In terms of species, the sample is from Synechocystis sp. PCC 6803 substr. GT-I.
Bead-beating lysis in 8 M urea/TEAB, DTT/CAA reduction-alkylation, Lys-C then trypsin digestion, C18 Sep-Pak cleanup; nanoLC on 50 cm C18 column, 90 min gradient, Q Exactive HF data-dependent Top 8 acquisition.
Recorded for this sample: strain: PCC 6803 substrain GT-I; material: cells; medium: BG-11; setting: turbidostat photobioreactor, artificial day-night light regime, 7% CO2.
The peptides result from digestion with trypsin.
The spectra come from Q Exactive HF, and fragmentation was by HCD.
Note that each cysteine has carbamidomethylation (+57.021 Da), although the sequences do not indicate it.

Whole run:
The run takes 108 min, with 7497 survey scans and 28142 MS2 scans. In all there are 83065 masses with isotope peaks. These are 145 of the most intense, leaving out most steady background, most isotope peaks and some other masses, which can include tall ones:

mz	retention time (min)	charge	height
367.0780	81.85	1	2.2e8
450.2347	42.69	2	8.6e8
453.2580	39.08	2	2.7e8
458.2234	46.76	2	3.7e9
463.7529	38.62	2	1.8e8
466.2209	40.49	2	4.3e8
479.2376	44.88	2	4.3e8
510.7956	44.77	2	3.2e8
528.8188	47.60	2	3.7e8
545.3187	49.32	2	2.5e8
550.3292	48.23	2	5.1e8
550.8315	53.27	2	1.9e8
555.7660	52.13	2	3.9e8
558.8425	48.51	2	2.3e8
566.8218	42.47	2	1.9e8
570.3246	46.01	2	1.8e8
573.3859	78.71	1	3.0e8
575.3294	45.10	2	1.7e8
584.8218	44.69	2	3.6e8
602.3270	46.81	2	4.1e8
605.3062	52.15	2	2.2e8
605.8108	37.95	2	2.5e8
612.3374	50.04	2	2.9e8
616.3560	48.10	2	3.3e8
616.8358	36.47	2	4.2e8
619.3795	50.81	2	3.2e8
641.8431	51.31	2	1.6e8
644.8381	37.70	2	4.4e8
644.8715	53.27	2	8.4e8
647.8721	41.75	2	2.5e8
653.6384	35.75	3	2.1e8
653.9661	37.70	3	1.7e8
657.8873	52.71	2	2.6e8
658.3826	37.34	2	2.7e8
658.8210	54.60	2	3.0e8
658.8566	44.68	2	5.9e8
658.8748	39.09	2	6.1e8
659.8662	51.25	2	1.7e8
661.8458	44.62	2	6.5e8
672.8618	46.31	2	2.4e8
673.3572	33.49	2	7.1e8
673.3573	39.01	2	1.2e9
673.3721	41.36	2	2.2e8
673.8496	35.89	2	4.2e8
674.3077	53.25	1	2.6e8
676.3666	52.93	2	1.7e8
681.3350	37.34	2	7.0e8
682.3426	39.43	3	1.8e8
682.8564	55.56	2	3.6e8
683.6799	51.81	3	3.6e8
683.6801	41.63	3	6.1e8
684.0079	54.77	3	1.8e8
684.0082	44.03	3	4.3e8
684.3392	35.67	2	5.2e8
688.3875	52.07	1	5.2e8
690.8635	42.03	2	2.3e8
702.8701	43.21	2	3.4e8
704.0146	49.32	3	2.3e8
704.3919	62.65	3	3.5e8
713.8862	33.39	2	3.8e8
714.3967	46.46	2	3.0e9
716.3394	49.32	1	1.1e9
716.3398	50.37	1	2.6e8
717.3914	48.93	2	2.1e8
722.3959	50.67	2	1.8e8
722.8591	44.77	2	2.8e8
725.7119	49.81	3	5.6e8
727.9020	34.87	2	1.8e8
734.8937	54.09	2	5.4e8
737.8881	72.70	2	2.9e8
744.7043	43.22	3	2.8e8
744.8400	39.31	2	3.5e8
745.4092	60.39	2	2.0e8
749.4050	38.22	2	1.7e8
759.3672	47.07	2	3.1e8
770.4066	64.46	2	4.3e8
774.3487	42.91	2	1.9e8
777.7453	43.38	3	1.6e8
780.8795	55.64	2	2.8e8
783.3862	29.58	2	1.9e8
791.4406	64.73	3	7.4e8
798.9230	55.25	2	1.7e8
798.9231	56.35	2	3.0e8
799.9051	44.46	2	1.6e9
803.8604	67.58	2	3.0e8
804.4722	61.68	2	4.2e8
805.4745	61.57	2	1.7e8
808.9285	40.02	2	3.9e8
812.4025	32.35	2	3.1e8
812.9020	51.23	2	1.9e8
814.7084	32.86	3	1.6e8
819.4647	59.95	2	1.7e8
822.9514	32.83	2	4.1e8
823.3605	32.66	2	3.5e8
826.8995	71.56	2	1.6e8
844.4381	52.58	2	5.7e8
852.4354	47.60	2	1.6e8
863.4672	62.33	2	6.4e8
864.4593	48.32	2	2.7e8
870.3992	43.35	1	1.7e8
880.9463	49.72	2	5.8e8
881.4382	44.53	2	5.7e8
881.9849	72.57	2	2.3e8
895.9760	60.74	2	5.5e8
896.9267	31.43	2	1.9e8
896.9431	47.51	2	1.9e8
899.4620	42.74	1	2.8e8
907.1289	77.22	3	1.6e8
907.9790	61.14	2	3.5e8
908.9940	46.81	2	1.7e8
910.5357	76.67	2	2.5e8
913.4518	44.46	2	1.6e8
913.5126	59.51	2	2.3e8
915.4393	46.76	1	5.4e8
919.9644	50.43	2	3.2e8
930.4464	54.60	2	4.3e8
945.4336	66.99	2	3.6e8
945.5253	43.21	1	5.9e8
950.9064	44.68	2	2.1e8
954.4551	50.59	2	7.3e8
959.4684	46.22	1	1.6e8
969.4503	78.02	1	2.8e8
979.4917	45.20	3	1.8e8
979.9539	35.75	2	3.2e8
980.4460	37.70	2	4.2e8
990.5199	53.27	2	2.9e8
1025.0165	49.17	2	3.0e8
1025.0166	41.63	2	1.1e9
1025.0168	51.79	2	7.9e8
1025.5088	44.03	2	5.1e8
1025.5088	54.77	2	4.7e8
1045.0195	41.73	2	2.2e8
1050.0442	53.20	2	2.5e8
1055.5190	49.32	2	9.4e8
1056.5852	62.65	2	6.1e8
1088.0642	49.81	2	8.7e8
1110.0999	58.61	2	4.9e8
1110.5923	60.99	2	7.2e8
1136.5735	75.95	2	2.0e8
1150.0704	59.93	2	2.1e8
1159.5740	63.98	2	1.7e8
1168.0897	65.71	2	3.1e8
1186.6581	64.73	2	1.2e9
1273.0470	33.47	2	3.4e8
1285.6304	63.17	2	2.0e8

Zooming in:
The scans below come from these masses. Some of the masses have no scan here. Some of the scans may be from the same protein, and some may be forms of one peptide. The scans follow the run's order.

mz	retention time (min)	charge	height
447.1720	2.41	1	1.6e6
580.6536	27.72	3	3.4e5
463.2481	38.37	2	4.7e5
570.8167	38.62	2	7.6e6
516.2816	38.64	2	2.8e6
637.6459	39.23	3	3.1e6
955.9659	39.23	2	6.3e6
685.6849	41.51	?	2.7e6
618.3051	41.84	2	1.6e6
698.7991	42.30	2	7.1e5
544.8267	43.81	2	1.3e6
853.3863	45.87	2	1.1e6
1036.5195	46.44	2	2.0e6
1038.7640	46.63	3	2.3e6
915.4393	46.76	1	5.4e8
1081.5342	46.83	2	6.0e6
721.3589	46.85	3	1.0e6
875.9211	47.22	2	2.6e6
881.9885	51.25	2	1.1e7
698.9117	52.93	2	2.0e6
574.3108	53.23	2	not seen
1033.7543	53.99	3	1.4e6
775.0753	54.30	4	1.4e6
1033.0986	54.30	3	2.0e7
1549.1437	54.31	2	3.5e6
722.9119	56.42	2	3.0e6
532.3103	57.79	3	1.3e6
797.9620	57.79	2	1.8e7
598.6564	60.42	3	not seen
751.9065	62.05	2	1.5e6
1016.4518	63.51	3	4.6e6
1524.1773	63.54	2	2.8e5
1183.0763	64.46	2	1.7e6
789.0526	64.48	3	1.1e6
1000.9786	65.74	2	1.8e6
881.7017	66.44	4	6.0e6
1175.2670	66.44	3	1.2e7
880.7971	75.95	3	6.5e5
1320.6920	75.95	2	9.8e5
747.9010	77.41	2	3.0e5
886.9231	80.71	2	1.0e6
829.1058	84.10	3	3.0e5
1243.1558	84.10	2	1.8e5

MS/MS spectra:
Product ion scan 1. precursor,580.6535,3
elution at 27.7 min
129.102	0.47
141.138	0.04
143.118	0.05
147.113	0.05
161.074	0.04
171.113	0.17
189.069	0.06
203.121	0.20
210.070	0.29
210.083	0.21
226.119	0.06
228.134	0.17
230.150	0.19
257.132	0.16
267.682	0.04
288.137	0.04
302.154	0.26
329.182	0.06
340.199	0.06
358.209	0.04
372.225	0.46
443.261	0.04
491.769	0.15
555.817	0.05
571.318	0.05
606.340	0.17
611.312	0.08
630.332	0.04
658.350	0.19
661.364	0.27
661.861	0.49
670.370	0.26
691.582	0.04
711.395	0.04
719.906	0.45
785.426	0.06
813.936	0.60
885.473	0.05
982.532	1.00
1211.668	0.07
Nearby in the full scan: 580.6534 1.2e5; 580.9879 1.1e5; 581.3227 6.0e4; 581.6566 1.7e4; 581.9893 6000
Plausible peptides:
- LGMVQTKPNLSQAPQK: 99%
Interpreted peaks:
* 129.102 = y1-H2O
* 143.118 = a2
* 147.113 = y1
* 161.074 = int GM-CO
* 171.113 = b2
* 189.069 = int GM
* 226.119 = int PQ
* 228.134 = int VQ
* 230.150 = int TK
* 288.137 = int GMV
* 302.154 = b3
* 329.182 = int VQT
* 340.199 = int KPN
* 358.209 = int QTK
* 372.225 = y3
* 443.261 = y4
* 491.769 = y9^2+
* 555.817 = y10^2+
* 571.318 = y5
* 606.340 = y11^2+
* 611.312 = int PNLSQA
* 630.332 = b6
* 658.350 = y6
* 661.364 = y12-H2O^2+
* 661.861 = y12-NH3^2+
* 670.370 = y12^2+
* 711.395 = y13-NH3^2+
* 719.906 = y13^2+
* 785.426 = y14^2+
* 813.936 = y15^2+
* 885.473 = y8
* 982.532 = y9
* 1211.668 = y11

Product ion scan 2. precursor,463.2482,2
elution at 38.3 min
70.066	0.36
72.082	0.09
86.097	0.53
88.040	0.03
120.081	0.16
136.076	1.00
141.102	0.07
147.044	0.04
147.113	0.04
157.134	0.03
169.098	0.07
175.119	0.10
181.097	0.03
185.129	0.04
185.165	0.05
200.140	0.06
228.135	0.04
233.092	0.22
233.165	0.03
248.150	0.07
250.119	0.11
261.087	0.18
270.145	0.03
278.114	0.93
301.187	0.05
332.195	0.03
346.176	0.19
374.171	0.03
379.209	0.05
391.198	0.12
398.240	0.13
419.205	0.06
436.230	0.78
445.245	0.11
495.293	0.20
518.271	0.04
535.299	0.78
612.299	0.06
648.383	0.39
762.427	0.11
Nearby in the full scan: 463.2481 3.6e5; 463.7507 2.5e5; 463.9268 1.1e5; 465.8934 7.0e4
Plausible peptides:
- YNIVGGFR: 99%
Interpreted peaks:
* 72.082 = imm V
* 86.097 = imm L/I
* 120.081 = imm F
* 136.076 = imm Y
* 175.119 = y1
* 200.140 = int NI-CO
* 228.135 = int NI
* 250.119 = a2
* 261.087 = b2-NH3
* 278.114 = b2
* 374.171 = b3-NH3
* 379.209 = y3
* 391.198 = b3
* 419.205 = y4-NH3
* 436.230 = y4
* 518.271 = y5-NH3
* 535.299 = y5
* 648.383 = y6
* 762.427 = y7

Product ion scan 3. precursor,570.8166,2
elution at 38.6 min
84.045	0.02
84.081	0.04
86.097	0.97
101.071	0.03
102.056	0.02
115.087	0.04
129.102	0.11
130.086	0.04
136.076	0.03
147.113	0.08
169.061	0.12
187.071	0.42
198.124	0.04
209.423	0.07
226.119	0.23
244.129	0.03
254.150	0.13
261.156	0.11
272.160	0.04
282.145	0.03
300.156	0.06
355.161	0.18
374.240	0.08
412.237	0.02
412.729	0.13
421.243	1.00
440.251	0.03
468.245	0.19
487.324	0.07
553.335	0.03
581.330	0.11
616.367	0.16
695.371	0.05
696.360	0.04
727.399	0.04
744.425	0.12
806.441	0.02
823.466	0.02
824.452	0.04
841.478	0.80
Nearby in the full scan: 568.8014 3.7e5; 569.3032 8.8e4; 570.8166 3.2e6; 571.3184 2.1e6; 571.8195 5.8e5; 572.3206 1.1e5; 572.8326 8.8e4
Plausible peptides:
- EGIPQEILNK: 99%
Interpreted peaks:
* 84.045 = imm E-H2O
* 84.081 = imm K-NH3
* 86.097 = imm L/I
* 101.071 = imm Q
* 102.056 = a1
* 129.102 = y1-H2O
* 130.086 = y1-NH3
* 147.113 = y1
* 169.061 = b2-H2O
* 187.071 = b2
* 198.124 = int PQ-CO
* 226.119 = int PQ
* 244.129 = y2-NH3
* 261.156 = y2
* 272.160 = a3
* 282.145 = b3-H2O
* 300.156 = b3
* 355.161 = int PQE
* 374.240 = y3
* 412.237 = y7-H2O^2+
* 412.729 = y7-NH3^2+
* 421.243 = y7^2+
* 468.245 = int IPQE
* 487.324 = y4
* 581.330 = int PQEIL
* 616.367 = y5
* 695.371 = int PQEILN
* 727.399 = y6-NH3
* 744.425 = y6
* 823.466 = y7-H2O
* 824.452 = y7-NH3
* 841.478 = y7

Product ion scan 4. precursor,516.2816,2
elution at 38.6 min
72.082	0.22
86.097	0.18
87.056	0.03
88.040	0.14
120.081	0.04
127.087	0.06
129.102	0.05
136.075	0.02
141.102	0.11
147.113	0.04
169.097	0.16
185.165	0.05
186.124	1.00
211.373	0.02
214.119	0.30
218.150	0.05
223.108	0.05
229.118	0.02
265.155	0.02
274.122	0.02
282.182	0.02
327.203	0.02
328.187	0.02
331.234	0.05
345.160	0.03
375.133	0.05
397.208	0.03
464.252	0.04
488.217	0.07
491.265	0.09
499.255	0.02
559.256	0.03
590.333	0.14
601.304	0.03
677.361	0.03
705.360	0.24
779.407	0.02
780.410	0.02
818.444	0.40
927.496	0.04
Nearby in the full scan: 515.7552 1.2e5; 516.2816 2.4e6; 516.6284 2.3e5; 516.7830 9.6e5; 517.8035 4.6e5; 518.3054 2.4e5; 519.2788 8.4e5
Plausible peptides:
- NVIDVCLAK: 99%
Interpreted peaks:
* 72.082 = imm V
* 86.097 = imm L/I
* 87.056 = a1
* 88.040 = imm D
* 129.102 = y1-H2O
* 147.113 = y1
* 186.124 = a2
* 214.119 = b2
* 218.150 = y2
* 229.118 = int ID
* 274.122 = int CL
* 327.203 = b3
* 328.187 = int VID
* 331.234 = y3
* 345.160 = int CLA
* 375.133 = int DVC
* 488.217 = int IDVC
* 491.265 = y4
* 590.333 = y5
* 705.360 = y6
* 818.444 = y7

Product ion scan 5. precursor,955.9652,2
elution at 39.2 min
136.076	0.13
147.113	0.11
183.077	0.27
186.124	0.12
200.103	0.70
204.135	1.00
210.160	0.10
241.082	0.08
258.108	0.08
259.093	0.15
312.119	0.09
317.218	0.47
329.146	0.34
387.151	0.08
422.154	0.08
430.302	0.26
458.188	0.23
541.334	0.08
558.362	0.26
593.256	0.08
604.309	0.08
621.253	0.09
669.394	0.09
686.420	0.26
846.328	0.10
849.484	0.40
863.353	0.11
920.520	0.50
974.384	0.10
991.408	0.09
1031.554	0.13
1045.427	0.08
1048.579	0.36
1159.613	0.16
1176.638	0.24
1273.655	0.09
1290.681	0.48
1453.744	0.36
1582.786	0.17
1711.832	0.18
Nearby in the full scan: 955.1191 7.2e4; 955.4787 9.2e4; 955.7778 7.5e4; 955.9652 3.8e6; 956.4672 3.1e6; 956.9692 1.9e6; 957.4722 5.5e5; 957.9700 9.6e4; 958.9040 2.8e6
Plausible peptides:
- AQEEYNQQAYQQLIGK: 99%
Interpreted peaks:
* 136.076 = imm Y
* 147.113 = y1
* 183.077 = b2-NH3
* 186.124 = y2-H2O
* 200.103 = b2
* 204.135 = y2
* 241.082 = int EE-H2O
* 258.108 = int QE
* 259.093 = int EE
* 312.119 = b3-NH3
* 317.218 = y3
* 329.146 = b3
* 387.151 = int QEE
* 422.154 = int EEY
* 430.302 = y4
* 458.188 = b4
* 541.334 = y5-NH3
* 558.362 = y5
* 593.256 = a5
* 621.253 = b5
* 669.394 = y6-NH3
* 686.420 = y6
* 846.328 = b7-NH3
* 849.484 = y7
* 863.353 = b7
* 920.520 = y8
* 974.384 = b8-NH3
* 991.408 = b8
* 1031.554 = y9-NH3
* 1045.427 = b9-NH3
* 1048.579 = y9
* 1159.613 = y10-NH3
* 1176.638 = y10
* 1273.655 = y11-NH3
* 1290.681 = y11
* 1453.744 = y12
* 1582.786 = y13
* 1711.832 = y14

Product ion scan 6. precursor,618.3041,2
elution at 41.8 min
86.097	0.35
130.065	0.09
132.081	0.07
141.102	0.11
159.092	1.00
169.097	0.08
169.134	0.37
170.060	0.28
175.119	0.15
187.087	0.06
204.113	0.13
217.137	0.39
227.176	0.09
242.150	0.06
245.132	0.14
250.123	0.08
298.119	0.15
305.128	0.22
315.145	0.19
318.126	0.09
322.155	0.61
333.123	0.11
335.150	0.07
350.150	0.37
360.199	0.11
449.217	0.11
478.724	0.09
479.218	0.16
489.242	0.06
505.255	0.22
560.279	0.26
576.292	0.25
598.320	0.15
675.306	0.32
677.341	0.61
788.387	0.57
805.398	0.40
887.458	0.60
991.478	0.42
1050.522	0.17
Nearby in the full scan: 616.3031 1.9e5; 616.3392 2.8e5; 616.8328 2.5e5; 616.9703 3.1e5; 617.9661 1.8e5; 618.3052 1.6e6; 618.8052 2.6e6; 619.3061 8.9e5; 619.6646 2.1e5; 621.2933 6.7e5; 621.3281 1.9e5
Plausible peptides:
- LMWQTAGICR: 99%
Interpreted peaks:
* 86.097 = imm L/I
* 159.092 = imm W
* 175.119 = y1
* 217.137 = a2
* 242.150 = int AGI
* 245.132 = b2
* 315.145 = int WQ
* 318.126 = y2-NH3
* 335.150 = y2
* 505.255 = y4
* 576.292 = y5
* 677.341 = y6
* 805.398 = y7
* 991.478 = y8
Probably co-isolated: WYVIDAEGQR [z=2] - b2 350.150, y3 360.199, b3 449.217, y4 489.242, y5 560.279, y6 675.306, y7 788.387, y8 887.458, y9 1050.522

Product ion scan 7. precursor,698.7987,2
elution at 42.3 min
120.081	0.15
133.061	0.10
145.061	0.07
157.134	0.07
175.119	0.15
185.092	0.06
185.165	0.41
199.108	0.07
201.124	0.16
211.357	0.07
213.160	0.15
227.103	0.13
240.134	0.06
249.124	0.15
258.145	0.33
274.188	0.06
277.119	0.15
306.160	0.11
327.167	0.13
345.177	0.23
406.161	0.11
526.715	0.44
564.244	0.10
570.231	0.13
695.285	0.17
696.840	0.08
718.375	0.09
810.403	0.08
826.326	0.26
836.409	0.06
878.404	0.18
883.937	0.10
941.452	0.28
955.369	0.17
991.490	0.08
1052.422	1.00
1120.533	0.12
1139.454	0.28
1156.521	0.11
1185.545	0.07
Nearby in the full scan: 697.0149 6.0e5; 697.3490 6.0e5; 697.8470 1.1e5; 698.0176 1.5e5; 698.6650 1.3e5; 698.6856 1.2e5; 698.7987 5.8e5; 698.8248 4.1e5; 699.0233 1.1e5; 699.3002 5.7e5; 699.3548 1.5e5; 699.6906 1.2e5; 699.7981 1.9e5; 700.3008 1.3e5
Plausible peptides:
- SGLSPEMMEEMR: 99%
Interpreted peaks:
* 145.061 = b2
* 175.119 = y1
* 185.092 = int SP
* 199.108 = int PE-CO
* 201.124 = int LS
* 227.103 = int PE
* 240.134 = b3-H2O
* 258.145 = b3
* 306.160 = y2
* 327.167 = b4-H2O
* 345.177 = b4
* 526.715 = y8^2+
* 564.244 = y4
* 570.231 = y9^2+
* 695.285 = y5
* 826.326 = y6
* 955.369 = y7
* 1052.422 = y8
* 1139.454 = y9

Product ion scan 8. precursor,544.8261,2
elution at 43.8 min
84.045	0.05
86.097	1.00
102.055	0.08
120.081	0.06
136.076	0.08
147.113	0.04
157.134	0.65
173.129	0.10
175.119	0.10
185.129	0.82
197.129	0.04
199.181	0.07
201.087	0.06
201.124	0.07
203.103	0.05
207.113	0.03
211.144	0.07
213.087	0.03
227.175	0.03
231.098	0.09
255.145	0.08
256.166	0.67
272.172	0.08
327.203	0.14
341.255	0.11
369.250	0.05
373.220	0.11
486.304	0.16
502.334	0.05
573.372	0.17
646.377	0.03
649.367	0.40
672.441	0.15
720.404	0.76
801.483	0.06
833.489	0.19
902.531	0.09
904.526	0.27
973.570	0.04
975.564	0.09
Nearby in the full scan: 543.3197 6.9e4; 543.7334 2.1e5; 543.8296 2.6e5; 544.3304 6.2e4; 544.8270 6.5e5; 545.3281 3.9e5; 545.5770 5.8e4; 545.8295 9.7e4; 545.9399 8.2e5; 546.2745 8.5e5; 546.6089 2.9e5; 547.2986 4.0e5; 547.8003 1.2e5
Plausible peptides:
- LAAIAYITPR: 99%
Interpreted peaks:
* 86.097 = imm L/I
* 136.076 = imm Y
* 157.134 = a2
* 175.119 = y1
* 185.129 = b2
* 255.145 = y2-NH3
* 256.166 = b3
* 272.172 = y2
* 327.203 = int AAIA
* 341.255 = a4
* 369.250 = b4
* 373.220 = y3
* 486.304 = y4
* 649.367 = y5
* 720.404 = y6
* 833.489 = y7
* 904.526 = y8
* 975.564 = y9

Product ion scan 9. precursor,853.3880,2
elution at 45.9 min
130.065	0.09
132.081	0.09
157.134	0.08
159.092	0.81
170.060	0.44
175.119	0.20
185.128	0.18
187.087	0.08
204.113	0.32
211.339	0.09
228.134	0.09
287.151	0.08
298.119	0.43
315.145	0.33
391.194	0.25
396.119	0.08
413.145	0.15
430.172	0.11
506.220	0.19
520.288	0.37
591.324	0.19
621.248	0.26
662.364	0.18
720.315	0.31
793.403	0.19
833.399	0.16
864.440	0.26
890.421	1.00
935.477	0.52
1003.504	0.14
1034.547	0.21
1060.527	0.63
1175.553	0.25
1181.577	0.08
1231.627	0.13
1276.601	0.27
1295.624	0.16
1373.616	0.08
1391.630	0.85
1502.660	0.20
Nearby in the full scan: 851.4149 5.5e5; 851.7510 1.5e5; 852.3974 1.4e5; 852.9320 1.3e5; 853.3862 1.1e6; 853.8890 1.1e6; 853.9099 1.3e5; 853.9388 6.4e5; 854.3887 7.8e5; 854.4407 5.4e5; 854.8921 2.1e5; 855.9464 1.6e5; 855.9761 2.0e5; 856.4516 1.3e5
Plausible peptides:
- WQDTDGLGLVDDSER: 99%
Interpreted peaks:
* 159.092 = imm W
* 175.119 = y1
* 228.134 = int GLG
* 287.151 = a2
* 298.119 = b2-NH3
* 315.145 = b2
* 391.194 = y3
* 413.145 = b3-NH3
* 430.172 = b3
* 506.220 = y4
* 621.248 = y5
* 720.315 = y6
* 833.399 = y7
* 890.421 = y8
* 1003.504 = y9
* 1060.527 = y10
* 1175.553 = y11
* 1276.601 = y12
* 1373.616 = y13-H2O
* 1391.630 = y13
* 1502.660 = y14-NH3
Probably co-isolated: ALVQNM[Oxidation]VAAMAAPTFR [z=2] - b2 185.128, y4 520.288, y5 591.324, y6 662.364, y7 793.403, y8 864.440, y9 935.477, y10 1034.547, y11 1181.577, y12 1295.624

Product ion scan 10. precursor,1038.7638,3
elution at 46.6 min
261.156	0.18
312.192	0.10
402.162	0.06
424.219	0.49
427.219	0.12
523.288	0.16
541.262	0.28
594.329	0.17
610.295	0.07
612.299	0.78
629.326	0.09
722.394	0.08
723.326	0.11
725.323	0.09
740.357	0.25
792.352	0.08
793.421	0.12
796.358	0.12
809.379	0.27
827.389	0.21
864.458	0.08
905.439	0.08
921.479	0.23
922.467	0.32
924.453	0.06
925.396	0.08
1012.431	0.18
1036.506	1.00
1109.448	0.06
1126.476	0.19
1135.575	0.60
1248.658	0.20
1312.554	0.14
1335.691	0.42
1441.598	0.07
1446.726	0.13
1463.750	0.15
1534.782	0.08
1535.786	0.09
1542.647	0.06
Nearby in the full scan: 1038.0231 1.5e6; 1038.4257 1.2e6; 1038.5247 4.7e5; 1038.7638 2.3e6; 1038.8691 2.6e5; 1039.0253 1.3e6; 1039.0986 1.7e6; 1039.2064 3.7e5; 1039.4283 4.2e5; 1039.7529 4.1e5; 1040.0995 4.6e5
Plausible peptides:
- VGEAGADYM[Oxidation]AATADTMTEWNSEADNSAYR via the M+1 peak: 50%
- VGEAGADYMAATADTM[Oxidation]TEWNSEADNSAYR via the M+1 peak: 40%
The peaks do not settle the modification site.
Interpreted peaks (best match):
* 610.295 = y5
* 725.323 = y6
* 796.358 = y7
* 925.396 = y8
* 1012.431 = y9
* 1109.448 = y10-NH3
* 1126.476 = y10
* 1312.554 = y11
* 1441.598 = y12
* 1542.647 = y13

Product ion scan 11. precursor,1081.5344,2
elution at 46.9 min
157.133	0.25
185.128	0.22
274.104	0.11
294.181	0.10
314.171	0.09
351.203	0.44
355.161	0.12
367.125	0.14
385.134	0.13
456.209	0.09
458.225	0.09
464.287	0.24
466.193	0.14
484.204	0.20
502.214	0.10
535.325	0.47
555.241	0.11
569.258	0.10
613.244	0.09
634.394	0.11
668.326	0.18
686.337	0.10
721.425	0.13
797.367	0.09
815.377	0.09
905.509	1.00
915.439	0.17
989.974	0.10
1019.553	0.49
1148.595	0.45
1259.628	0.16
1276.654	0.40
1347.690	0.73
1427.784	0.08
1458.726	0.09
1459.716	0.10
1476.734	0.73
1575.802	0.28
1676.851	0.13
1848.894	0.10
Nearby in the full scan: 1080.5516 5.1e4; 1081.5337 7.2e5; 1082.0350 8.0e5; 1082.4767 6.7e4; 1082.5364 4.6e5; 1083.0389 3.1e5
Plausible peptides:
- ALEN[Deamidated]GTVEAQENPSSVALGFK: 95%
Interpreted peaks:
* 157.133 = a2
* 185.128 = b2
* 274.104 = int N[Deamidated]GT
* 294.181 = y2
* 314.171 = b3
* 351.203 = y3
* 464.287 = y4
* 535.325 = y5
* 569.258 = b6-H2O
* 634.394 = y6
* 668.326 = b7-H2O
* 686.337 = b7
* 721.425 = y7
* 797.367 = b8-H2O
* 815.377 = b8
* 905.509 = y9
* 1019.553 = y10
* 1148.595 = y11
* 1259.628 = y12-NH3
* 1276.654 = y12
* 1347.690 = y13
* 1458.726 = y14-H2O
* 1459.716 = y14-NH3
* 1476.734 = y14
* 1575.802 = y15
* 1676.851 = y16
* 1848.894 = y18

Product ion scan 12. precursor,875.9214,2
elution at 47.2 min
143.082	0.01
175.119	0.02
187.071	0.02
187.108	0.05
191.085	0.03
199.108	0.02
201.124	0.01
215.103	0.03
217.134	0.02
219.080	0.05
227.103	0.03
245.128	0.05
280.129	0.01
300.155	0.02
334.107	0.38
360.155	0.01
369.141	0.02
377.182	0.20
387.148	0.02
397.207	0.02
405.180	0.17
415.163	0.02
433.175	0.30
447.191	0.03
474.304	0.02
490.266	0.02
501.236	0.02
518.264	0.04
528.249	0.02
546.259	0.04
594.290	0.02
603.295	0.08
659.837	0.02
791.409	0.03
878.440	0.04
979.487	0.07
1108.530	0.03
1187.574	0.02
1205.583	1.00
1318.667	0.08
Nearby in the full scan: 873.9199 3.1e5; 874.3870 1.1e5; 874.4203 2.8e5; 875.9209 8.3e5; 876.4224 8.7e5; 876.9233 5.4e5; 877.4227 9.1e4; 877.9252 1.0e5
Plausible peptides:
- SMDVIPETSGMETVVR: 99%
Interpreted peaks:
* 175.119 = y1
* 187.108 = int DV-CO
* 191.085 = a2
* 199.108 = int PE-CO
* 201.124 = int TV
* 215.103 = int DV
* 219.080 = b2
* 227.103 = int PE
* 334.107 = b3
* 405.180 = a4
* 415.163 = b4-H2O
* 433.175 = b4
* 474.304 = y4
* 518.264 = a5
* 528.249 = b5-H2O
* 546.259 = b5
* 594.290 = y11-H2O^2+
* 603.295 = y11^2+
* 659.837 = y12^2+
* 791.409 = y7
* 878.440 = y8
* 979.487 = y9
* 1108.530 = y10
* 1187.574 = y11-H2O
* 1205.583 = y11
* 1318.667 = y12

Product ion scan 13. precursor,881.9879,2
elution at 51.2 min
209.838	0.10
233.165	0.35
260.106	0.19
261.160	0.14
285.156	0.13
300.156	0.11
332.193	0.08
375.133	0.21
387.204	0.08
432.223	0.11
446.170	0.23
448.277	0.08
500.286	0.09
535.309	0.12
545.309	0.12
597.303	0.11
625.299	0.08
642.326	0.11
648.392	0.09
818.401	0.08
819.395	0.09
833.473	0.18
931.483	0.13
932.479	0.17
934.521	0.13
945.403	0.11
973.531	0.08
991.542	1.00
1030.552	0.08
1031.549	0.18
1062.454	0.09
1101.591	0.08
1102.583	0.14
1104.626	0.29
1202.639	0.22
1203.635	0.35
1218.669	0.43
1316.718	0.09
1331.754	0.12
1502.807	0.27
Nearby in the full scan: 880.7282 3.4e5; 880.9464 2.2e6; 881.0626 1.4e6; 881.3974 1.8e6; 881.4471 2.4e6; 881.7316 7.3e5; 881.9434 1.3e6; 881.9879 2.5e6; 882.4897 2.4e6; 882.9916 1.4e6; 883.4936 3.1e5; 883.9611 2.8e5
Plausible peptides:
- FIGNLNIGTGQLSSTLK: 99%
Interpreted peaks:
* 233.165 = a2
* 261.160 = b2
* 285.156 = int IGN
* 432.223 = b4
* 448.277 = y4
* 535.309 = y5
* 545.309 = b5
* 642.326 = b6-NH3
* 648.392 = y6
* 833.473 = y8
* 934.521 = y9
* 973.531 = y10-H2O
* 991.542 = y10
* 1104.626 = y11
* 1218.669 = y12
* 1331.754 = y13
* 1502.807 = y15
Probably co-isolated: MQDAITAVINSADVQGK [z=2] - b2 260.106, y3 332.193, b3 375.133, b4 446.170, y8 818.401, y9 931.483, y10 1030.552, y11 1101.591, y12 1202.639

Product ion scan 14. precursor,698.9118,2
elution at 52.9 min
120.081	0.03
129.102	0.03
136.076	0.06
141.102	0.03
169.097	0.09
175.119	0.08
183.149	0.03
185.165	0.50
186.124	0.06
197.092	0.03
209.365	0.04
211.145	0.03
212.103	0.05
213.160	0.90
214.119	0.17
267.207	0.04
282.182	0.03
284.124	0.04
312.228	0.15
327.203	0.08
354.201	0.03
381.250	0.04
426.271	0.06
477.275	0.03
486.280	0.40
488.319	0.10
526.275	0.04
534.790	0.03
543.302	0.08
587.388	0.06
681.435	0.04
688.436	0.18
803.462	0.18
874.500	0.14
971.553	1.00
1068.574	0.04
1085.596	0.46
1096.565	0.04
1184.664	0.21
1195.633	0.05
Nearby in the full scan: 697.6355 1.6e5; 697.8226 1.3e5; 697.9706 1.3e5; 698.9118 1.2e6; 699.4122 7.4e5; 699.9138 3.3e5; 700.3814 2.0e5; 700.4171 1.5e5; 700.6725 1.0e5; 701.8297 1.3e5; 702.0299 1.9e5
Plausible peptides:
- VLVNPADTVSLLR: 99%
Interpreted peaks:
* 141.102 = int PA-CO
* 169.097 = int PA
* 175.119 = y1
* 185.165 = a2
* 186.124 = int VN-CO
* 212.103 = int NP
* 213.160 = b2
* 214.119 = int VN
* 284.124 = int PAD
* 312.228 = b3
* 327.203 = int LVN
* 426.271 = b4
* 477.275 = y9-H2O^2+
* 486.280 = y9^2+
* 488.319 = y4
* 534.790 = y10-NH3^2+
* 543.302 = y10^2+
* 587.388 = y5
* 688.436 = y6
* 803.462 = y7
* 874.500 = y8
* 971.553 = y9
* 1068.574 = y10-NH3
* 1085.596 = y10
* 1184.664 = y11

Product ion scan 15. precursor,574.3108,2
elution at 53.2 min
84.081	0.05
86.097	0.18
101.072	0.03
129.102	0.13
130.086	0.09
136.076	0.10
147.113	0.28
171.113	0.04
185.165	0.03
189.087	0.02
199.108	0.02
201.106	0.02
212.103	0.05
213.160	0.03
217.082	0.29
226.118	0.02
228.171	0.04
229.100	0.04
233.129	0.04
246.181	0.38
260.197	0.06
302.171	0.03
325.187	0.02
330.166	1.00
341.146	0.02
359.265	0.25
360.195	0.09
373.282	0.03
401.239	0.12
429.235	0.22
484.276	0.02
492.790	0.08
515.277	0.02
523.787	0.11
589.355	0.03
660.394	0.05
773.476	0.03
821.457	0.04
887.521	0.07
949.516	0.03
Plausible peptides:
- TPQDFWLLK: 99%
Interpreted peaks:
* 84.081 = imm K-NH3
* 86.097 = imm L/I
* 101.072 = imm Q
* 129.102 = y1-H2O
* 130.086 = y1-NH3
* 147.113 = y1
* 171.113 = a2
* 199.108 = b2
* 260.197 = y2
* 341.146 = int PQD
* 373.282 = y3
* 515.277 = y8-NH3^2+
* 523.787 = y8^2+
* 821.457 = y6
* 949.516 = y7

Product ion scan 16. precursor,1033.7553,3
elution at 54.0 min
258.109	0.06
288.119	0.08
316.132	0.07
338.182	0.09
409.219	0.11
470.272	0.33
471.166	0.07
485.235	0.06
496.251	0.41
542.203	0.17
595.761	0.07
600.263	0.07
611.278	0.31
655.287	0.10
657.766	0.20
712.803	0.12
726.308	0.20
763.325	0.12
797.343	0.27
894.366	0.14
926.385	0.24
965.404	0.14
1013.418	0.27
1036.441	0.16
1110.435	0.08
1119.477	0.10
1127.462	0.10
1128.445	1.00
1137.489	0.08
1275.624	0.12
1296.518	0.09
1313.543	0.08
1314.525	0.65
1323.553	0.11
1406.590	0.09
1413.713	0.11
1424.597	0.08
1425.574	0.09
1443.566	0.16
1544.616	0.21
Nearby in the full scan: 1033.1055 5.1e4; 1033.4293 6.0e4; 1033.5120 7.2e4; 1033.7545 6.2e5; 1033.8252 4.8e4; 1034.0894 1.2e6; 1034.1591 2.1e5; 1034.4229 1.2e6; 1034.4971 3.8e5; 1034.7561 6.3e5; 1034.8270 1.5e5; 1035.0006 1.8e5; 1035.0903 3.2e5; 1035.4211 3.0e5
Plausible peptides:
- VGEAGADYMAATADTMTEWN[Deamidated]SEADN[Deamidated]SAYR: 98%
Interpreted peaks:
* 258.109 = int GEA
* 288.119 = int TAD
* 316.132 = int EW
* 338.182 = y2
* 409.219 = y3
* 485.235 = b6
* 496.251 = y4
* 600.263 = b7
* 611.278 = y5
* 657.766 = y11^2+
* 726.308 = y6
* 763.325 = b8
* 797.343 = y7
* 894.366 = b9
* 926.385 = y8
* 965.404 = b10
* 1013.418 = y9
* 1036.441 = b11
* 1110.435 = y10-H2O
* 1119.477 = b12-H2O
* 1128.445 = y10
* 1137.489 = b12
* 1296.518 = y11-H2O
* 1314.525 = y11
* 1323.553 = b14
* 1406.590 = b15-H2O
* 1424.597 = b15
* 1443.566 = y12
* 1544.616 = y13

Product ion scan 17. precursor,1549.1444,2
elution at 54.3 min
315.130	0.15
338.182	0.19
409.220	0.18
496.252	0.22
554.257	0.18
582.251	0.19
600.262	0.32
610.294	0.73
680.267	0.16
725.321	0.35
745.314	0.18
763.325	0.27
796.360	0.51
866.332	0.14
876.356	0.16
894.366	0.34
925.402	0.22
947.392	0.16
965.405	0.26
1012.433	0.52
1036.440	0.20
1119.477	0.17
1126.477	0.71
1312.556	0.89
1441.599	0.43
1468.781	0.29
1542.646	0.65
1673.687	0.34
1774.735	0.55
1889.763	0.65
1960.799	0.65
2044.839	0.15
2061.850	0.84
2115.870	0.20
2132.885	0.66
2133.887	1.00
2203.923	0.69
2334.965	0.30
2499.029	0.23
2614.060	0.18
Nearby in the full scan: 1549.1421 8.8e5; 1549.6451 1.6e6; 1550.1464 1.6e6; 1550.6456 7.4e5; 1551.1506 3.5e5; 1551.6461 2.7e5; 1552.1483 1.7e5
Against scan 16, the neutral mass is about 1.97 Da lighter. Shared peaks include scan 16's b7, b8, b9, b10, b11, y2, y3 and y4. Shifted by that mass: that scan's y10 to 1126.477, y11 to 1312.556, y12 to 1441.599, y13 to 1542.646.
Plausible peptides:
- VGEAGADYMAATADTMTEWNSEADNSAYR: 98%
Interpreted peaks:
* 315.130 = int GEAG
* 338.182 = y2
* 409.220 = y3
* 496.252 = y4
* 582.251 = b7-H2O
* 600.262 = b7
* 610.294 = y5
* 725.321 = y6
* 745.314 = b8-H2O
* 763.325 = b8
* 796.360 = y7
* 876.356 = b9-H2O
* 894.366 = b9
* 925.402 = y8
* 947.392 = b10-H2O
* 965.405 = b10
* 1012.433 = y9
* 1036.440 = b11
* 1119.477 = b12-H2O
* 1126.477 = y10
* 1312.556 = y11
* 1441.599 = y12
* 1542.646 = y13
* 1673.687 = y14
* 1774.735 = y15
* 1889.763 = y16
* 1960.799 = y17
* 2061.850 = y18
* 2115.870 = y19-NH3
* 2132.885 = y19
* 2133.887 = y19 13C
* 2203.923 = y20
* 2334.965 = y21

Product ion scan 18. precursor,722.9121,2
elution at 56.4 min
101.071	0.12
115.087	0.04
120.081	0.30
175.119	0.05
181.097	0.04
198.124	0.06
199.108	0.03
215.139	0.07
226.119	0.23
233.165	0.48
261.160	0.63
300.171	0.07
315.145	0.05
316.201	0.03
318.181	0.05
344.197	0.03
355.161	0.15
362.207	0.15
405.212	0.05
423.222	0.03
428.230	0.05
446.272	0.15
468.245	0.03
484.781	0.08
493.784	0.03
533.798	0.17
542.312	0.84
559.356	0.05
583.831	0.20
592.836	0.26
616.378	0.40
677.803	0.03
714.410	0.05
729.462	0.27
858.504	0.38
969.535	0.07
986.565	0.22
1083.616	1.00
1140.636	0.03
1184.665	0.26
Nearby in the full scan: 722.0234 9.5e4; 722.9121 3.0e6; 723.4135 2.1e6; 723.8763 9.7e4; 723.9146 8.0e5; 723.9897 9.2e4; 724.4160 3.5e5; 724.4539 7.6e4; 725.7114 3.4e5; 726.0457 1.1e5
Plausible peptides:
- FLTPQELGLGTLR: 99%
Interpreted peaks:
* 101.071 = imm Q
* 120.081 = imm F
* 175.119 = y1
* 181.097 = int TP-H2O
* 198.124 = int PQ-CO
* 199.108 = int TP
* 215.139 = int LT
* 226.119 = int PQ
* 233.165 = a2
* 261.160 = b2
* 344.197 = b3-H2O
* 355.161 = int PQE
* 362.207 = b3
* 446.272 = y4
* 468.245 = int PQEL
* 484.781 = y9-H2O^2+
* 493.784 = y9^2+
* 533.798 = y10-NH3^2+
* 542.312 = y10^2+
* 559.356 = y5
* 583.831 = y11-H2O^2+
* 592.836 = y11^2+
* 616.378 = y6
* 729.462 = y7
* 858.504 = y8
* 969.535 = y9-NH3
* 986.565 = y9
* 1083.616 = y10
* 1184.665 = y11

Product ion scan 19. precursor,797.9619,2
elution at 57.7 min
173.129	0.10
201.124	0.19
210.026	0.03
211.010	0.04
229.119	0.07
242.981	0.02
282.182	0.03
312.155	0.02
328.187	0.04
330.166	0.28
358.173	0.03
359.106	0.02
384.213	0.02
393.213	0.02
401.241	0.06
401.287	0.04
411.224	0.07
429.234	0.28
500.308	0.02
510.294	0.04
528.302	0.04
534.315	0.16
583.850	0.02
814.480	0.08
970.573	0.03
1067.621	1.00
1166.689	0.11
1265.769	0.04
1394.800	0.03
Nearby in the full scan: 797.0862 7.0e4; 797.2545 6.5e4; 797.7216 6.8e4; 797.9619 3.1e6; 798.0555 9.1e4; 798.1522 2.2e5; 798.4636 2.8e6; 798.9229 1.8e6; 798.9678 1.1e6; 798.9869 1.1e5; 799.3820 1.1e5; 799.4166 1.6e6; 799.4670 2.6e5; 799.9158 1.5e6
Plausible peptides:
- TVEVVPGVGQLDLLR: 99%
Interpreted peaks:
* 173.129 = a2
* 201.124 = b2
* 229.119 = int VE
* 312.155 = b3-H2O
* 328.187 = int VEV
* 330.166 = b3
* 401.241 = a4
* 401.287 = y3
* 411.224 = b4-H2O
* 429.234 = b4
* 500.308 = a5
* 510.294 = b5-H2O
* 528.302 = b5
* 534.315 = y10^2+
* 583.850 = y11^2+
* 814.480 = y7
* 970.573 = y9
* 1067.621 = y10
* 1166.689 = y11
* 1265.769 = y12
* 1394.800 = y13

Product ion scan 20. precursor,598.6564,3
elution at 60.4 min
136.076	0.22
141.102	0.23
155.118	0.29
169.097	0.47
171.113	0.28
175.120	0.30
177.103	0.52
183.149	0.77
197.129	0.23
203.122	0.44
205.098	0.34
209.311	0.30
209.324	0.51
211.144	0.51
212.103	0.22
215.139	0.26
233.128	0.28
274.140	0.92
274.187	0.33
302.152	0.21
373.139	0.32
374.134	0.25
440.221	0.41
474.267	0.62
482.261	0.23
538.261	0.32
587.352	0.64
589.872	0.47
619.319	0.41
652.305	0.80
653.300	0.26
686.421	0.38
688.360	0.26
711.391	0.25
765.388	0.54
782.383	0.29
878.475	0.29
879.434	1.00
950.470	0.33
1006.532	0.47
Plausible peptides:
- GFIGTALQGALINSEFR: 90%
Interpreted peaks:
* 175.120 = y1
* 177.103 = a2
* 205.098 = b2
* 538.261 = y4
* 652.305 = y5
* 765.388 = y6
* 878.475 = y7
* 1006.532 = y9

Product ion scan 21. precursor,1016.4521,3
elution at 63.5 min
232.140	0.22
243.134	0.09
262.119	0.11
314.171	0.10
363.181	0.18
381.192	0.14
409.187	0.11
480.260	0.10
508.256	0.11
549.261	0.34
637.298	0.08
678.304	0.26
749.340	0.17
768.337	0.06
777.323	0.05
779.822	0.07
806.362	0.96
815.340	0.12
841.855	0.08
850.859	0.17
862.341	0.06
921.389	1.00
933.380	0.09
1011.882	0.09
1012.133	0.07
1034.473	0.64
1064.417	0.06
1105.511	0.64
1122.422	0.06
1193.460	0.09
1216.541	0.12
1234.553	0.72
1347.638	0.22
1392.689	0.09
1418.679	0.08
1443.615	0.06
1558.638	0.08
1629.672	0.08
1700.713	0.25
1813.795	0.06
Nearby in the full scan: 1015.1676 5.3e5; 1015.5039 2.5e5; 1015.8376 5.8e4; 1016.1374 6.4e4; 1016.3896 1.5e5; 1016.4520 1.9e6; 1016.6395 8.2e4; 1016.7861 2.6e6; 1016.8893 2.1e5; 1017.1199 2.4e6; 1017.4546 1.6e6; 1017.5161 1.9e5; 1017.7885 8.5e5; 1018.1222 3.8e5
Plausible peptides:
- GFGFVEMSSDKEEDAAIEALDGAEWMGR: 99%
Interpreted peaks:
* 232.140 = y2
* 243.134 = int IE
* 262.119 = b3
* 314.171 = int AIE
* 363.181 = y3
* 381.192 = a4
* 409.187 = b4
* 480.260 = a5
* 508.256 = b5
* 549.261 = y4
* 637.298 = b6
* 678.304 = y5
* 749.340 = y6
* 768.337 = b7
* 779.822 = b14^2+
* 806.362 = y7
* 815.340 = b15^2+
* 841.855 = b16-H2O^2+
* 850.859 = b16^2+
* 921.389 = y8
* 1034.473 = y9
* 1105.511 = y10
* 1216.541 = y11-H2O
* 1234.553 = y11
* 1347.638 = y12
* 1418.679 = y13
* 1443.615 = b13
* 1558.638 = b14
* 1629.672 = b15
* 1700.713 = b16
* 1813.795 = b17

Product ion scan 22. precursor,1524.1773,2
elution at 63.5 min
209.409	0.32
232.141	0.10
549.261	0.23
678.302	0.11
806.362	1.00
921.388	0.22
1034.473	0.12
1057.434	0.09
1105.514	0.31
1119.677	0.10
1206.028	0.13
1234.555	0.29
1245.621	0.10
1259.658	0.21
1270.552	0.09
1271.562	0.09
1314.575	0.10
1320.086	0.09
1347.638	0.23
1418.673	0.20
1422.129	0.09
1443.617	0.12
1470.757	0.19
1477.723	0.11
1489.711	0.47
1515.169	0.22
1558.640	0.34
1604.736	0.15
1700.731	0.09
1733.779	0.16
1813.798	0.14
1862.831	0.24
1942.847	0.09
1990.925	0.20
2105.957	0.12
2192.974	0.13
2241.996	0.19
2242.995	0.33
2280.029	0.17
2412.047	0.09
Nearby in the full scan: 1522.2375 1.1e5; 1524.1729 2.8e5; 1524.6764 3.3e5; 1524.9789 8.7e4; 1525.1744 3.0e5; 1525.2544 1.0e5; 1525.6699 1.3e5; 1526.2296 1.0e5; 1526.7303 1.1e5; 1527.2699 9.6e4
The same neutral mass as scan 21, at another charge and at about the same time. Recurring here: that scan's y5, y7, y8, y9, y10, y11, y12 and y13.
Plausible peptides:
- GFGFVEMSSDKEEDAAIEALDGAEWMGR: 99%
Interpreted peaks:
* 232.141 = y2
* 549.261 = y4
* 678.302 = y5
* 806.362 = y7
* 921.388 = y8
* 1034.473 = y9
* 1057.434 = b10
* 1105.514 = y10
* 1206.028 = y22^2+
* 1234.555 = y11
* 1270.552 = y23^2+
* 1314.575 = b12
* 1320.086 = y24^2+
* 1347.638 = y12
* 1418.673 = y13
* 1422.129 = y26^2+
* 1443.617 = b13
* 1489.711 = y14
* 1515.169 = p-H2O^2+
* 1558.640 = b14
* 1604.736 = y15
* 1700.731 = b16
* 1733.779 = y16
* 1813.798 = b17
* 1862.831 = y17
* 1942.847 = b18
* 1990.925 = y18
* 2105.957 = y19
* 2192.974 = y20
* 2241.996 = b21
* 2242.995 = b21 13C
* 2280.029 = y21

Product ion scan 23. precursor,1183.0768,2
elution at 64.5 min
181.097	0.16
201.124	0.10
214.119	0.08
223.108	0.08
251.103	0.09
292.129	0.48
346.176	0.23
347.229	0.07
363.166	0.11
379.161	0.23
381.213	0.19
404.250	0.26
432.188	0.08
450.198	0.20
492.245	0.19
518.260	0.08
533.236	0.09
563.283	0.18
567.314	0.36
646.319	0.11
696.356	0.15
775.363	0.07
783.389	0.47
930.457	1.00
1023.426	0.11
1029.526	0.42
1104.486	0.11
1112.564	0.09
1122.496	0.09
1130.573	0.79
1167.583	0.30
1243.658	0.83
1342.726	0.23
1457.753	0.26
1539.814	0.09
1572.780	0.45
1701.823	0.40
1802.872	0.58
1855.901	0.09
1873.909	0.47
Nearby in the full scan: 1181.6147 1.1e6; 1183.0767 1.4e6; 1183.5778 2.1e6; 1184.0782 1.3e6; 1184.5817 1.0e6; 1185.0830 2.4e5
Plausible peptides:
- LSYQATEDDVLTVFSEYGTVK: 99%
Interpreted peaks:
* 201.124 = b2
* 223.108 = int SY-CO
* 251.103 = int SY
* 292.129 = int YQ
* 346.176 = b3-H2O
* 347.229 = y3
* 363.166 = int YQA
* 379.161 = int SYQ
* 404.250 = y4
* 450.198 = int SYQA
* 492.245 = b4
* 563.283 = b5
* 567.314 = y5
* 646.319 = b6-H2O
* 696.356 = y6
* 775.363 = b7-H2O
* 783.389 = y7
* 930.457 = y8
* 1023.426 = b9
* 1029.526 = y9
* 1104.486 = b10-H2O
* 1112.564 = y10-H2O
* 1122.496 = b10
* 1130.573 = y10
* 1243.658 = y11
* 1342.726 = y12
* 1457.753 = y13
* 1572.780 = y14
* 1701.823 = y15
* 1802.872 = y16
* 1855.901 = y17-H2O
* 1873.909 = y17

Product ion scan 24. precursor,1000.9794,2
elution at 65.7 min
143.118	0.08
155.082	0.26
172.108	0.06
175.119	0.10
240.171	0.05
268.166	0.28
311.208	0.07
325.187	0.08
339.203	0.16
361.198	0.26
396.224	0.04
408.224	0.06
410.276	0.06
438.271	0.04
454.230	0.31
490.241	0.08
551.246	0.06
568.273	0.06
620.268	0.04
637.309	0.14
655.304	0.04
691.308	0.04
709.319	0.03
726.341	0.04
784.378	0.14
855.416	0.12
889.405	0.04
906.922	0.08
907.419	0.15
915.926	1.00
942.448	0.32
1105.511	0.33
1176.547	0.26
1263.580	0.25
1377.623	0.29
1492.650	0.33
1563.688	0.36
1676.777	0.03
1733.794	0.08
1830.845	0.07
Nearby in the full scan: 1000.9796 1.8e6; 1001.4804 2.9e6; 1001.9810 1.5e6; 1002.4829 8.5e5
Plausible peptides:
- GIPGLADNSAYSAFFEWR: 99%
Interpreted peaks:
* 143.118 = a2
* 155.082 = int PG
* 175.119 = y1
* 240.171 = a3
* 268.166 = b3
* 325.187 = b4
* 339.203 = int PGLA
* 361.198 = y2
* 410.276 = a5
* 438.271 = b5
* 454.230 = int PGLAD
* 490.241 = y3
* 568.273 = int PGLADN
* 637.309 = y4
* 784.378 = y5
* 855.416 = y6
* 906.922 = y16-H2O^2+
* 907.419 = y16-NH3^2+
* 915.926 = y16^2+
* 942.448 = y7
* 1105.511 = y8
* 1176.547 = y9
* 1263.580 = y10
* 1377.623 = y11
* 1492.650 = y12
* 1563.688 = y13
* 1676.777 = y14
* 1733.794 = y15
* 1830.845 = y16

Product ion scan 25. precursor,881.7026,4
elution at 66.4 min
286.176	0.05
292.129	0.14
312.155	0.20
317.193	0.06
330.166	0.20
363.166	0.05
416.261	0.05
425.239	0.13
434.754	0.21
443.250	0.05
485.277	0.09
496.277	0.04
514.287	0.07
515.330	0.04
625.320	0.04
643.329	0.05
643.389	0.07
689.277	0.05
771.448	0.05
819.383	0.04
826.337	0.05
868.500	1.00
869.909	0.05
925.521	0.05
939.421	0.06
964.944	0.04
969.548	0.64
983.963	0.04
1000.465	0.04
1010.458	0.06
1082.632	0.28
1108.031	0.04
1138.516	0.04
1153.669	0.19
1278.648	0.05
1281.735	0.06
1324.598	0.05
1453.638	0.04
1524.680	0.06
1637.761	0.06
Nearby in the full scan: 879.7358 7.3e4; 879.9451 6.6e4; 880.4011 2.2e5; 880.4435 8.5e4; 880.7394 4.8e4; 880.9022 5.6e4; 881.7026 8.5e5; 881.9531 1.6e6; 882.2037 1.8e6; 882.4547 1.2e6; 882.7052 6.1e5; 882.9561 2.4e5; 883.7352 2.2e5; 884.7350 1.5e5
Plausible peptides:
- DLTLAEWQALHPAFEEDIYQAITPQQVVAAR: 99%
Interpreted peaks:
* 286.176 = int TLA
* 292.129 = int YQ
* 312.155 = b3-H2O
* 317.193 = y3
* 330.166 = b3
* 363.166 = int YQA
* 416.261 = y4
* 425.239 = b4-H2O
* 434.754 = y8^2+
* 443.250 = b4
* 485.277 = y9^2+
* 496.277 = b5-H2O
* 514.287 = b5
* 515.330 = y5
* 625.320 = b6-H2O
* 643.329 = b6
* 643.389 = y6
* 689.277 = int PAFEED
* 771.448 = y7
* 868.500 = y8
* 969.548 = y9
* 983.963 = b17^2+
* 1082.632 = y10
* 1153.669 = y11
* 1278.648 = b11
* 1281.735 = y12

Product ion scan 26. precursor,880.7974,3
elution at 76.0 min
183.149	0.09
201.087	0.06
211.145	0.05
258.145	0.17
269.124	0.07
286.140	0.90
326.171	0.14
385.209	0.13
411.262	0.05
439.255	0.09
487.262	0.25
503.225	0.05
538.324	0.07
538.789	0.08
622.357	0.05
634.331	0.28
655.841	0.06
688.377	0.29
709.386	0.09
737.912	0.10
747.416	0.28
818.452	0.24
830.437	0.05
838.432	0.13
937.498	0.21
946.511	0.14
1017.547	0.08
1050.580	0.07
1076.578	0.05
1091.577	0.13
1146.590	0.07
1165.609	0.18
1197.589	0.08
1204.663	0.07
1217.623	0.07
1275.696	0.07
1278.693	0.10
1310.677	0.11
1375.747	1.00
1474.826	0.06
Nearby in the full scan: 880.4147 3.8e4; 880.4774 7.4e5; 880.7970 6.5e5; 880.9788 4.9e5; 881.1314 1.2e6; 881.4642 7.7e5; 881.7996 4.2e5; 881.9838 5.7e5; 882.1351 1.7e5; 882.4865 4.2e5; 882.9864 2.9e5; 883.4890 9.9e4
Plausible peptides:
- YAPGNPLQLENLLAEAQAIFPNTR: 90%
Interpreted peaks:
* 269.124 = int PGN
* 385.209 = int LAEA
* 487.262 = y4
* 503.225 = b5
* 634.331 = y5
* 747.416 = y6
* 818.452 = y7
* 946.511 = y8
* 1017.547 = y9
* 1146.590 = y10
* 1197.589 = b11
* 1217.623 = y11
* 1310.677 = b12

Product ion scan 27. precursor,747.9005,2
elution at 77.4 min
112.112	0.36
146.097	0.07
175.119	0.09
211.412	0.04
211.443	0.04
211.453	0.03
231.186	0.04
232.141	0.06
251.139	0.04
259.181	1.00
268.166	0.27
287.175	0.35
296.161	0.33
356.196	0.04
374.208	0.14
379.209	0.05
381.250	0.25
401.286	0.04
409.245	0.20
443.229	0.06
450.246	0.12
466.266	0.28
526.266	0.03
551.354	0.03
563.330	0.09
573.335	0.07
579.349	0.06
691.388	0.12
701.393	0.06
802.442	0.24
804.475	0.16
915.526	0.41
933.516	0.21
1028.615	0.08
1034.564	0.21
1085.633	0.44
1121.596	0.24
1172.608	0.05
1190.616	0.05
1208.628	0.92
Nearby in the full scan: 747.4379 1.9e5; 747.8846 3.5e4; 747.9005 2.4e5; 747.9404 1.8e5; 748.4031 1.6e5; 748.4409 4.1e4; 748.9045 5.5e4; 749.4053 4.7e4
Plausible peptides: no confident match

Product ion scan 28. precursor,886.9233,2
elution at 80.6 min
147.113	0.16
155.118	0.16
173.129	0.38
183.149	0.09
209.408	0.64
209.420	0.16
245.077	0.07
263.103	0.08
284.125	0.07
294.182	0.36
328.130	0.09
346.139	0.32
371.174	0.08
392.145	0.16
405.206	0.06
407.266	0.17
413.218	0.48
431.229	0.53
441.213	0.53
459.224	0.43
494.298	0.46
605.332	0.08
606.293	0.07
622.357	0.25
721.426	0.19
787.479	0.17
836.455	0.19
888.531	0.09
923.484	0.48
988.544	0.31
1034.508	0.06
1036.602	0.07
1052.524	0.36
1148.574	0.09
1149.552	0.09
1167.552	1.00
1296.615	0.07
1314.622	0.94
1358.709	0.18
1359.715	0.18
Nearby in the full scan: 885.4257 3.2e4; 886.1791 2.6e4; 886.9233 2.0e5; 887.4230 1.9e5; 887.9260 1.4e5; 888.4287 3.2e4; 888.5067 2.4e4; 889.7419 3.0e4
Plausible peptides:
- [Gln->pyro-Glu]-QFSIFDESDVQSLFK: 99%
Interpreted peaks:
* 147.113 = y1
* 245.077 = int DE
* 263.103 = int FD
* 294.182 = y2
* 328.130 = b3-H2O
* 346.139 = b3
* 392.145 = int FDE
* 407.266 = y3
* 431.229 = a4
* 441.213 = b4-H2O
* 459.224 = b4
* 494.298 = y4
* 605.332 = y5-NH3
* 606.293 = b5
* 622.357 = y5
* 721.426 = y6
* 836.455 = y7
* 923.484 = y8
* 1034.508 = y9-H2O
* 1052.524 = y9
* 1149.552 = y10-H2O
* 1167.552 = y10
* 1296.615 = y11-H2O
* 1314.622 = y11

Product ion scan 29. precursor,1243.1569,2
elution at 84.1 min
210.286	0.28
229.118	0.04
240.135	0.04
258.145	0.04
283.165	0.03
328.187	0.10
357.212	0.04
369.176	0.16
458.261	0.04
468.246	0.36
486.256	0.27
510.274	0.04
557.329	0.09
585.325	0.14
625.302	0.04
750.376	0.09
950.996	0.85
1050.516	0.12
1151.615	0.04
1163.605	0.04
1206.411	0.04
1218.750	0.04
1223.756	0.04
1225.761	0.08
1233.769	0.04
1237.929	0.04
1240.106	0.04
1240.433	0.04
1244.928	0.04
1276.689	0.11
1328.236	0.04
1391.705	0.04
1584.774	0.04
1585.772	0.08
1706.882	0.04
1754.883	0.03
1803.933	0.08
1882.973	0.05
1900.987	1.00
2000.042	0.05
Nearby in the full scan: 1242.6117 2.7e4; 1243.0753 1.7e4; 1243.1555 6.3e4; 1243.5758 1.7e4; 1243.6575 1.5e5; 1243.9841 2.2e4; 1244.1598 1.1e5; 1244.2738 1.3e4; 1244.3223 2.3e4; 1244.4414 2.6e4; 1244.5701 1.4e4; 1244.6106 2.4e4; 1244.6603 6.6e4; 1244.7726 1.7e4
Plausible peptides:
- N[Deamidated]LVSAVPPAMLDLLGSGVGFGGDAVK: 85%
- another sequence or form: 15%
Interpreted peaks:
* 229.118 = b2
* 240.135 = int VSA-H2O
* 258.145 = int VSA
* 328.187 = b3
* 357.212 = int VSAV
* 458.261 = a5
* 468.246 = b5-H2O
* 486.256 = b5
* 510.274 = int PPAML
* 557.329 = a6
* 585.325 = b6
* 625.302 = int PPAMLD
* 750.376 = y8
* 950.996 = y20^2+
* 1050.516 = y12
* 1163.605 = y13
* 1276.689 = y14
* 1391.705 = y15
* 1706.882 = y18
* 1803.933 = y19
* 1882.973 = y20-H2O
* 1900.987 = y20
* 2000.042 = y21

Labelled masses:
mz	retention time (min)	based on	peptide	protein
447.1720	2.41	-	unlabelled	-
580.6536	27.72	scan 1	LGMVQTKPNLSQAPQK	dctP
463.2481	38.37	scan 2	YNIVGGFR	uvrD
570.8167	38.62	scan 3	EGIPQEILNK	dctP
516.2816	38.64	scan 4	NVIDVCLAK	Slr1617 protein (P72895)
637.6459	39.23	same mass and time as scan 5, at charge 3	AQEEYNQQAYQQLIGK	dctP
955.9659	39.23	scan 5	AQEEYNQQAYQQLIGK	dctP
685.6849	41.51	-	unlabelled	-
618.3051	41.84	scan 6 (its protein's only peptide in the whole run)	LMWQTAGICR	nadB (rests on one peptide)
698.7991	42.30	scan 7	SGLSPEMMEEMR	minE
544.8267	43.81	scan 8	LAAIAYITPR	Ssr3341 protein (P74112)
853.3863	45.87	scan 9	WQDTDGLGLVDDSER	Ssr3341 protein (P74112)
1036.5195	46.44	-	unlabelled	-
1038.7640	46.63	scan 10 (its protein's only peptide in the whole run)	VGEAGADYM[Oxidation]AATADTMTEWNSEADNSAYR via the M+1 peak (site uncertain)	Ssl2245 protein (P73489) (rests on one peptide)
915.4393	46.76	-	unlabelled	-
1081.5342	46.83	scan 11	ALEN[Deamidated]GTVEAQENPSSVALGFK	dctP
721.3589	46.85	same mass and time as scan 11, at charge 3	ALEN[Deamidated]GTVEAQENPSSVALGFK	dctP
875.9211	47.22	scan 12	SMDVIPETSGMETVVR	Sll0149 protein (P74452)
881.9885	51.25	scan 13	FIGNLNIGTGQLSSTLK	Slr1617 protein (P72895)
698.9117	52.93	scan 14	VLVNPADTVSLLR	uvrD
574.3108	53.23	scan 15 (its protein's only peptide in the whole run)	TPQDFWLLK	sll0925 (rests on one peptide)
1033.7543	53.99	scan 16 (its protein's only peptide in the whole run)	VGEAGADYMAATADTMTEWN[Deamidated]SEADN[Deamidated]SAYR	Ssl2245 protein (P73489) (rests on one peptide)
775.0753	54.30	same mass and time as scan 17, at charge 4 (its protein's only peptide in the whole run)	VGEAGADYMAATADTMTEWNSEADNSAYR	Ssl2245 protein (P73489) (rests on one peptide)
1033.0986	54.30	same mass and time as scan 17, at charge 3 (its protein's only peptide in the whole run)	VGEAGADYMAATADTMTEWNSEADNSAYR	Ssl2245 protein (P73489) (rests on one peptide)
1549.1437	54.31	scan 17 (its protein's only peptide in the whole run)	VGEAGADYMAATADTMTEWNSEADNSAYR	Ssl2245 protein (P73489) (rests on one peptide)
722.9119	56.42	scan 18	FLTPQELGLGTLR	Sll0149 protein (P74452)
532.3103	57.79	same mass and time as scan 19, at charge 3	TVEVVPGVGQLDLLR	gst1
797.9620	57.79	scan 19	TVEVVPGVGQLDLLR	gst1
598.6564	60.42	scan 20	GFIGTALQGALINSEFR	Slr1617 protein (P72895)
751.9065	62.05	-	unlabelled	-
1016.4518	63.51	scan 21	GFGFVEMSSDKEEDAAIEALDGAEWMGR	RNA-binding protein (P73557)
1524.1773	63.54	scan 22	GFGFVEMSSDKEEDAAIEALDGAEWMGR	RNA-binding protein (P73557)
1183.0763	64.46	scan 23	LSYQATEDDVLTVFSEYGTVK	RNA-binding protein (P73557)
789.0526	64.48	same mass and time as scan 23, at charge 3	LSYQATEDDVLTVFSEYGTVK	RNA-binding protein (P73557)
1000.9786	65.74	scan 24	GIPGLADNSAYSAFFEWR	gst1
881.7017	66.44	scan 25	DLTLAEWQALHPAFEEDIYQAITPQQVVAAR	argH
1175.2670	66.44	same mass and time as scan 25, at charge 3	DLTLAEWQALHPAFEEDIYQAITPQQVVAAR	argH
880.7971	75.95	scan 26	YAPGNPLQLENLLAEAQAIFPNTR	rnz
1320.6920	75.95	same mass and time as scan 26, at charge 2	YAPGNPLQLENLLAEAQAIFPNTR	rnz
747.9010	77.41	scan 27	unlabelled	-
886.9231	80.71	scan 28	[Gln->pyro-Glu]-QFSIFDESDVQSLFK	uvrD
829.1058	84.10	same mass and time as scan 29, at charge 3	N[Deamidated]LVSAVPPAMLDLLGSGVGFGGDAVK	gst1
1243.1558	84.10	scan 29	N[Deamidated]LVSAVPPAMLDLLGSGVGFGGDAVK	gst1

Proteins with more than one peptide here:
- Scans 1, 3, 5 and 11: 4 peptides of C4-dicarboxylase binding protein (dctP, P73589). These scans cover residues 28-37, 233-253 and 305-336 of its 369 residues.
- Scans 2, 14 and 28: 3 peptides of ATP-dependent DNA helicase (uvrD, P73465). These scans cover residues 148-162, 434-441 and 457-469 of its 793 residues.
- Scans 4, 13 and 20: 3 peptides of Slr1617 protein (slr1617, P72895). These scans cover residues 137-153, 207-215 and 335-351 of its 411 residues.
- Scans 8 and 9: 2 peptides of Ssr3341 protein (ssr3341, P74112). These scans cover residues 40-54 and 60-69 of its 70 residues.
- Scans 12 and 18: 2 peptides of Sll0149 protein (sll0149, P74452). These scans cover residues 97-112 and 563-575 of its 584 residues.
- Scans 19, 24 and 29: 3 peptides of Glutathione S-transferase (gst1, P74665). These scans cover residues 29-43, 134-159 and 219-236 of its 271 residues.
- Scans 21, 22 and 23: 2 peptides of RNA-binding protein (ssr1480, P73557). These scans cover residues 8-28 and 43-70 of its 83 residues.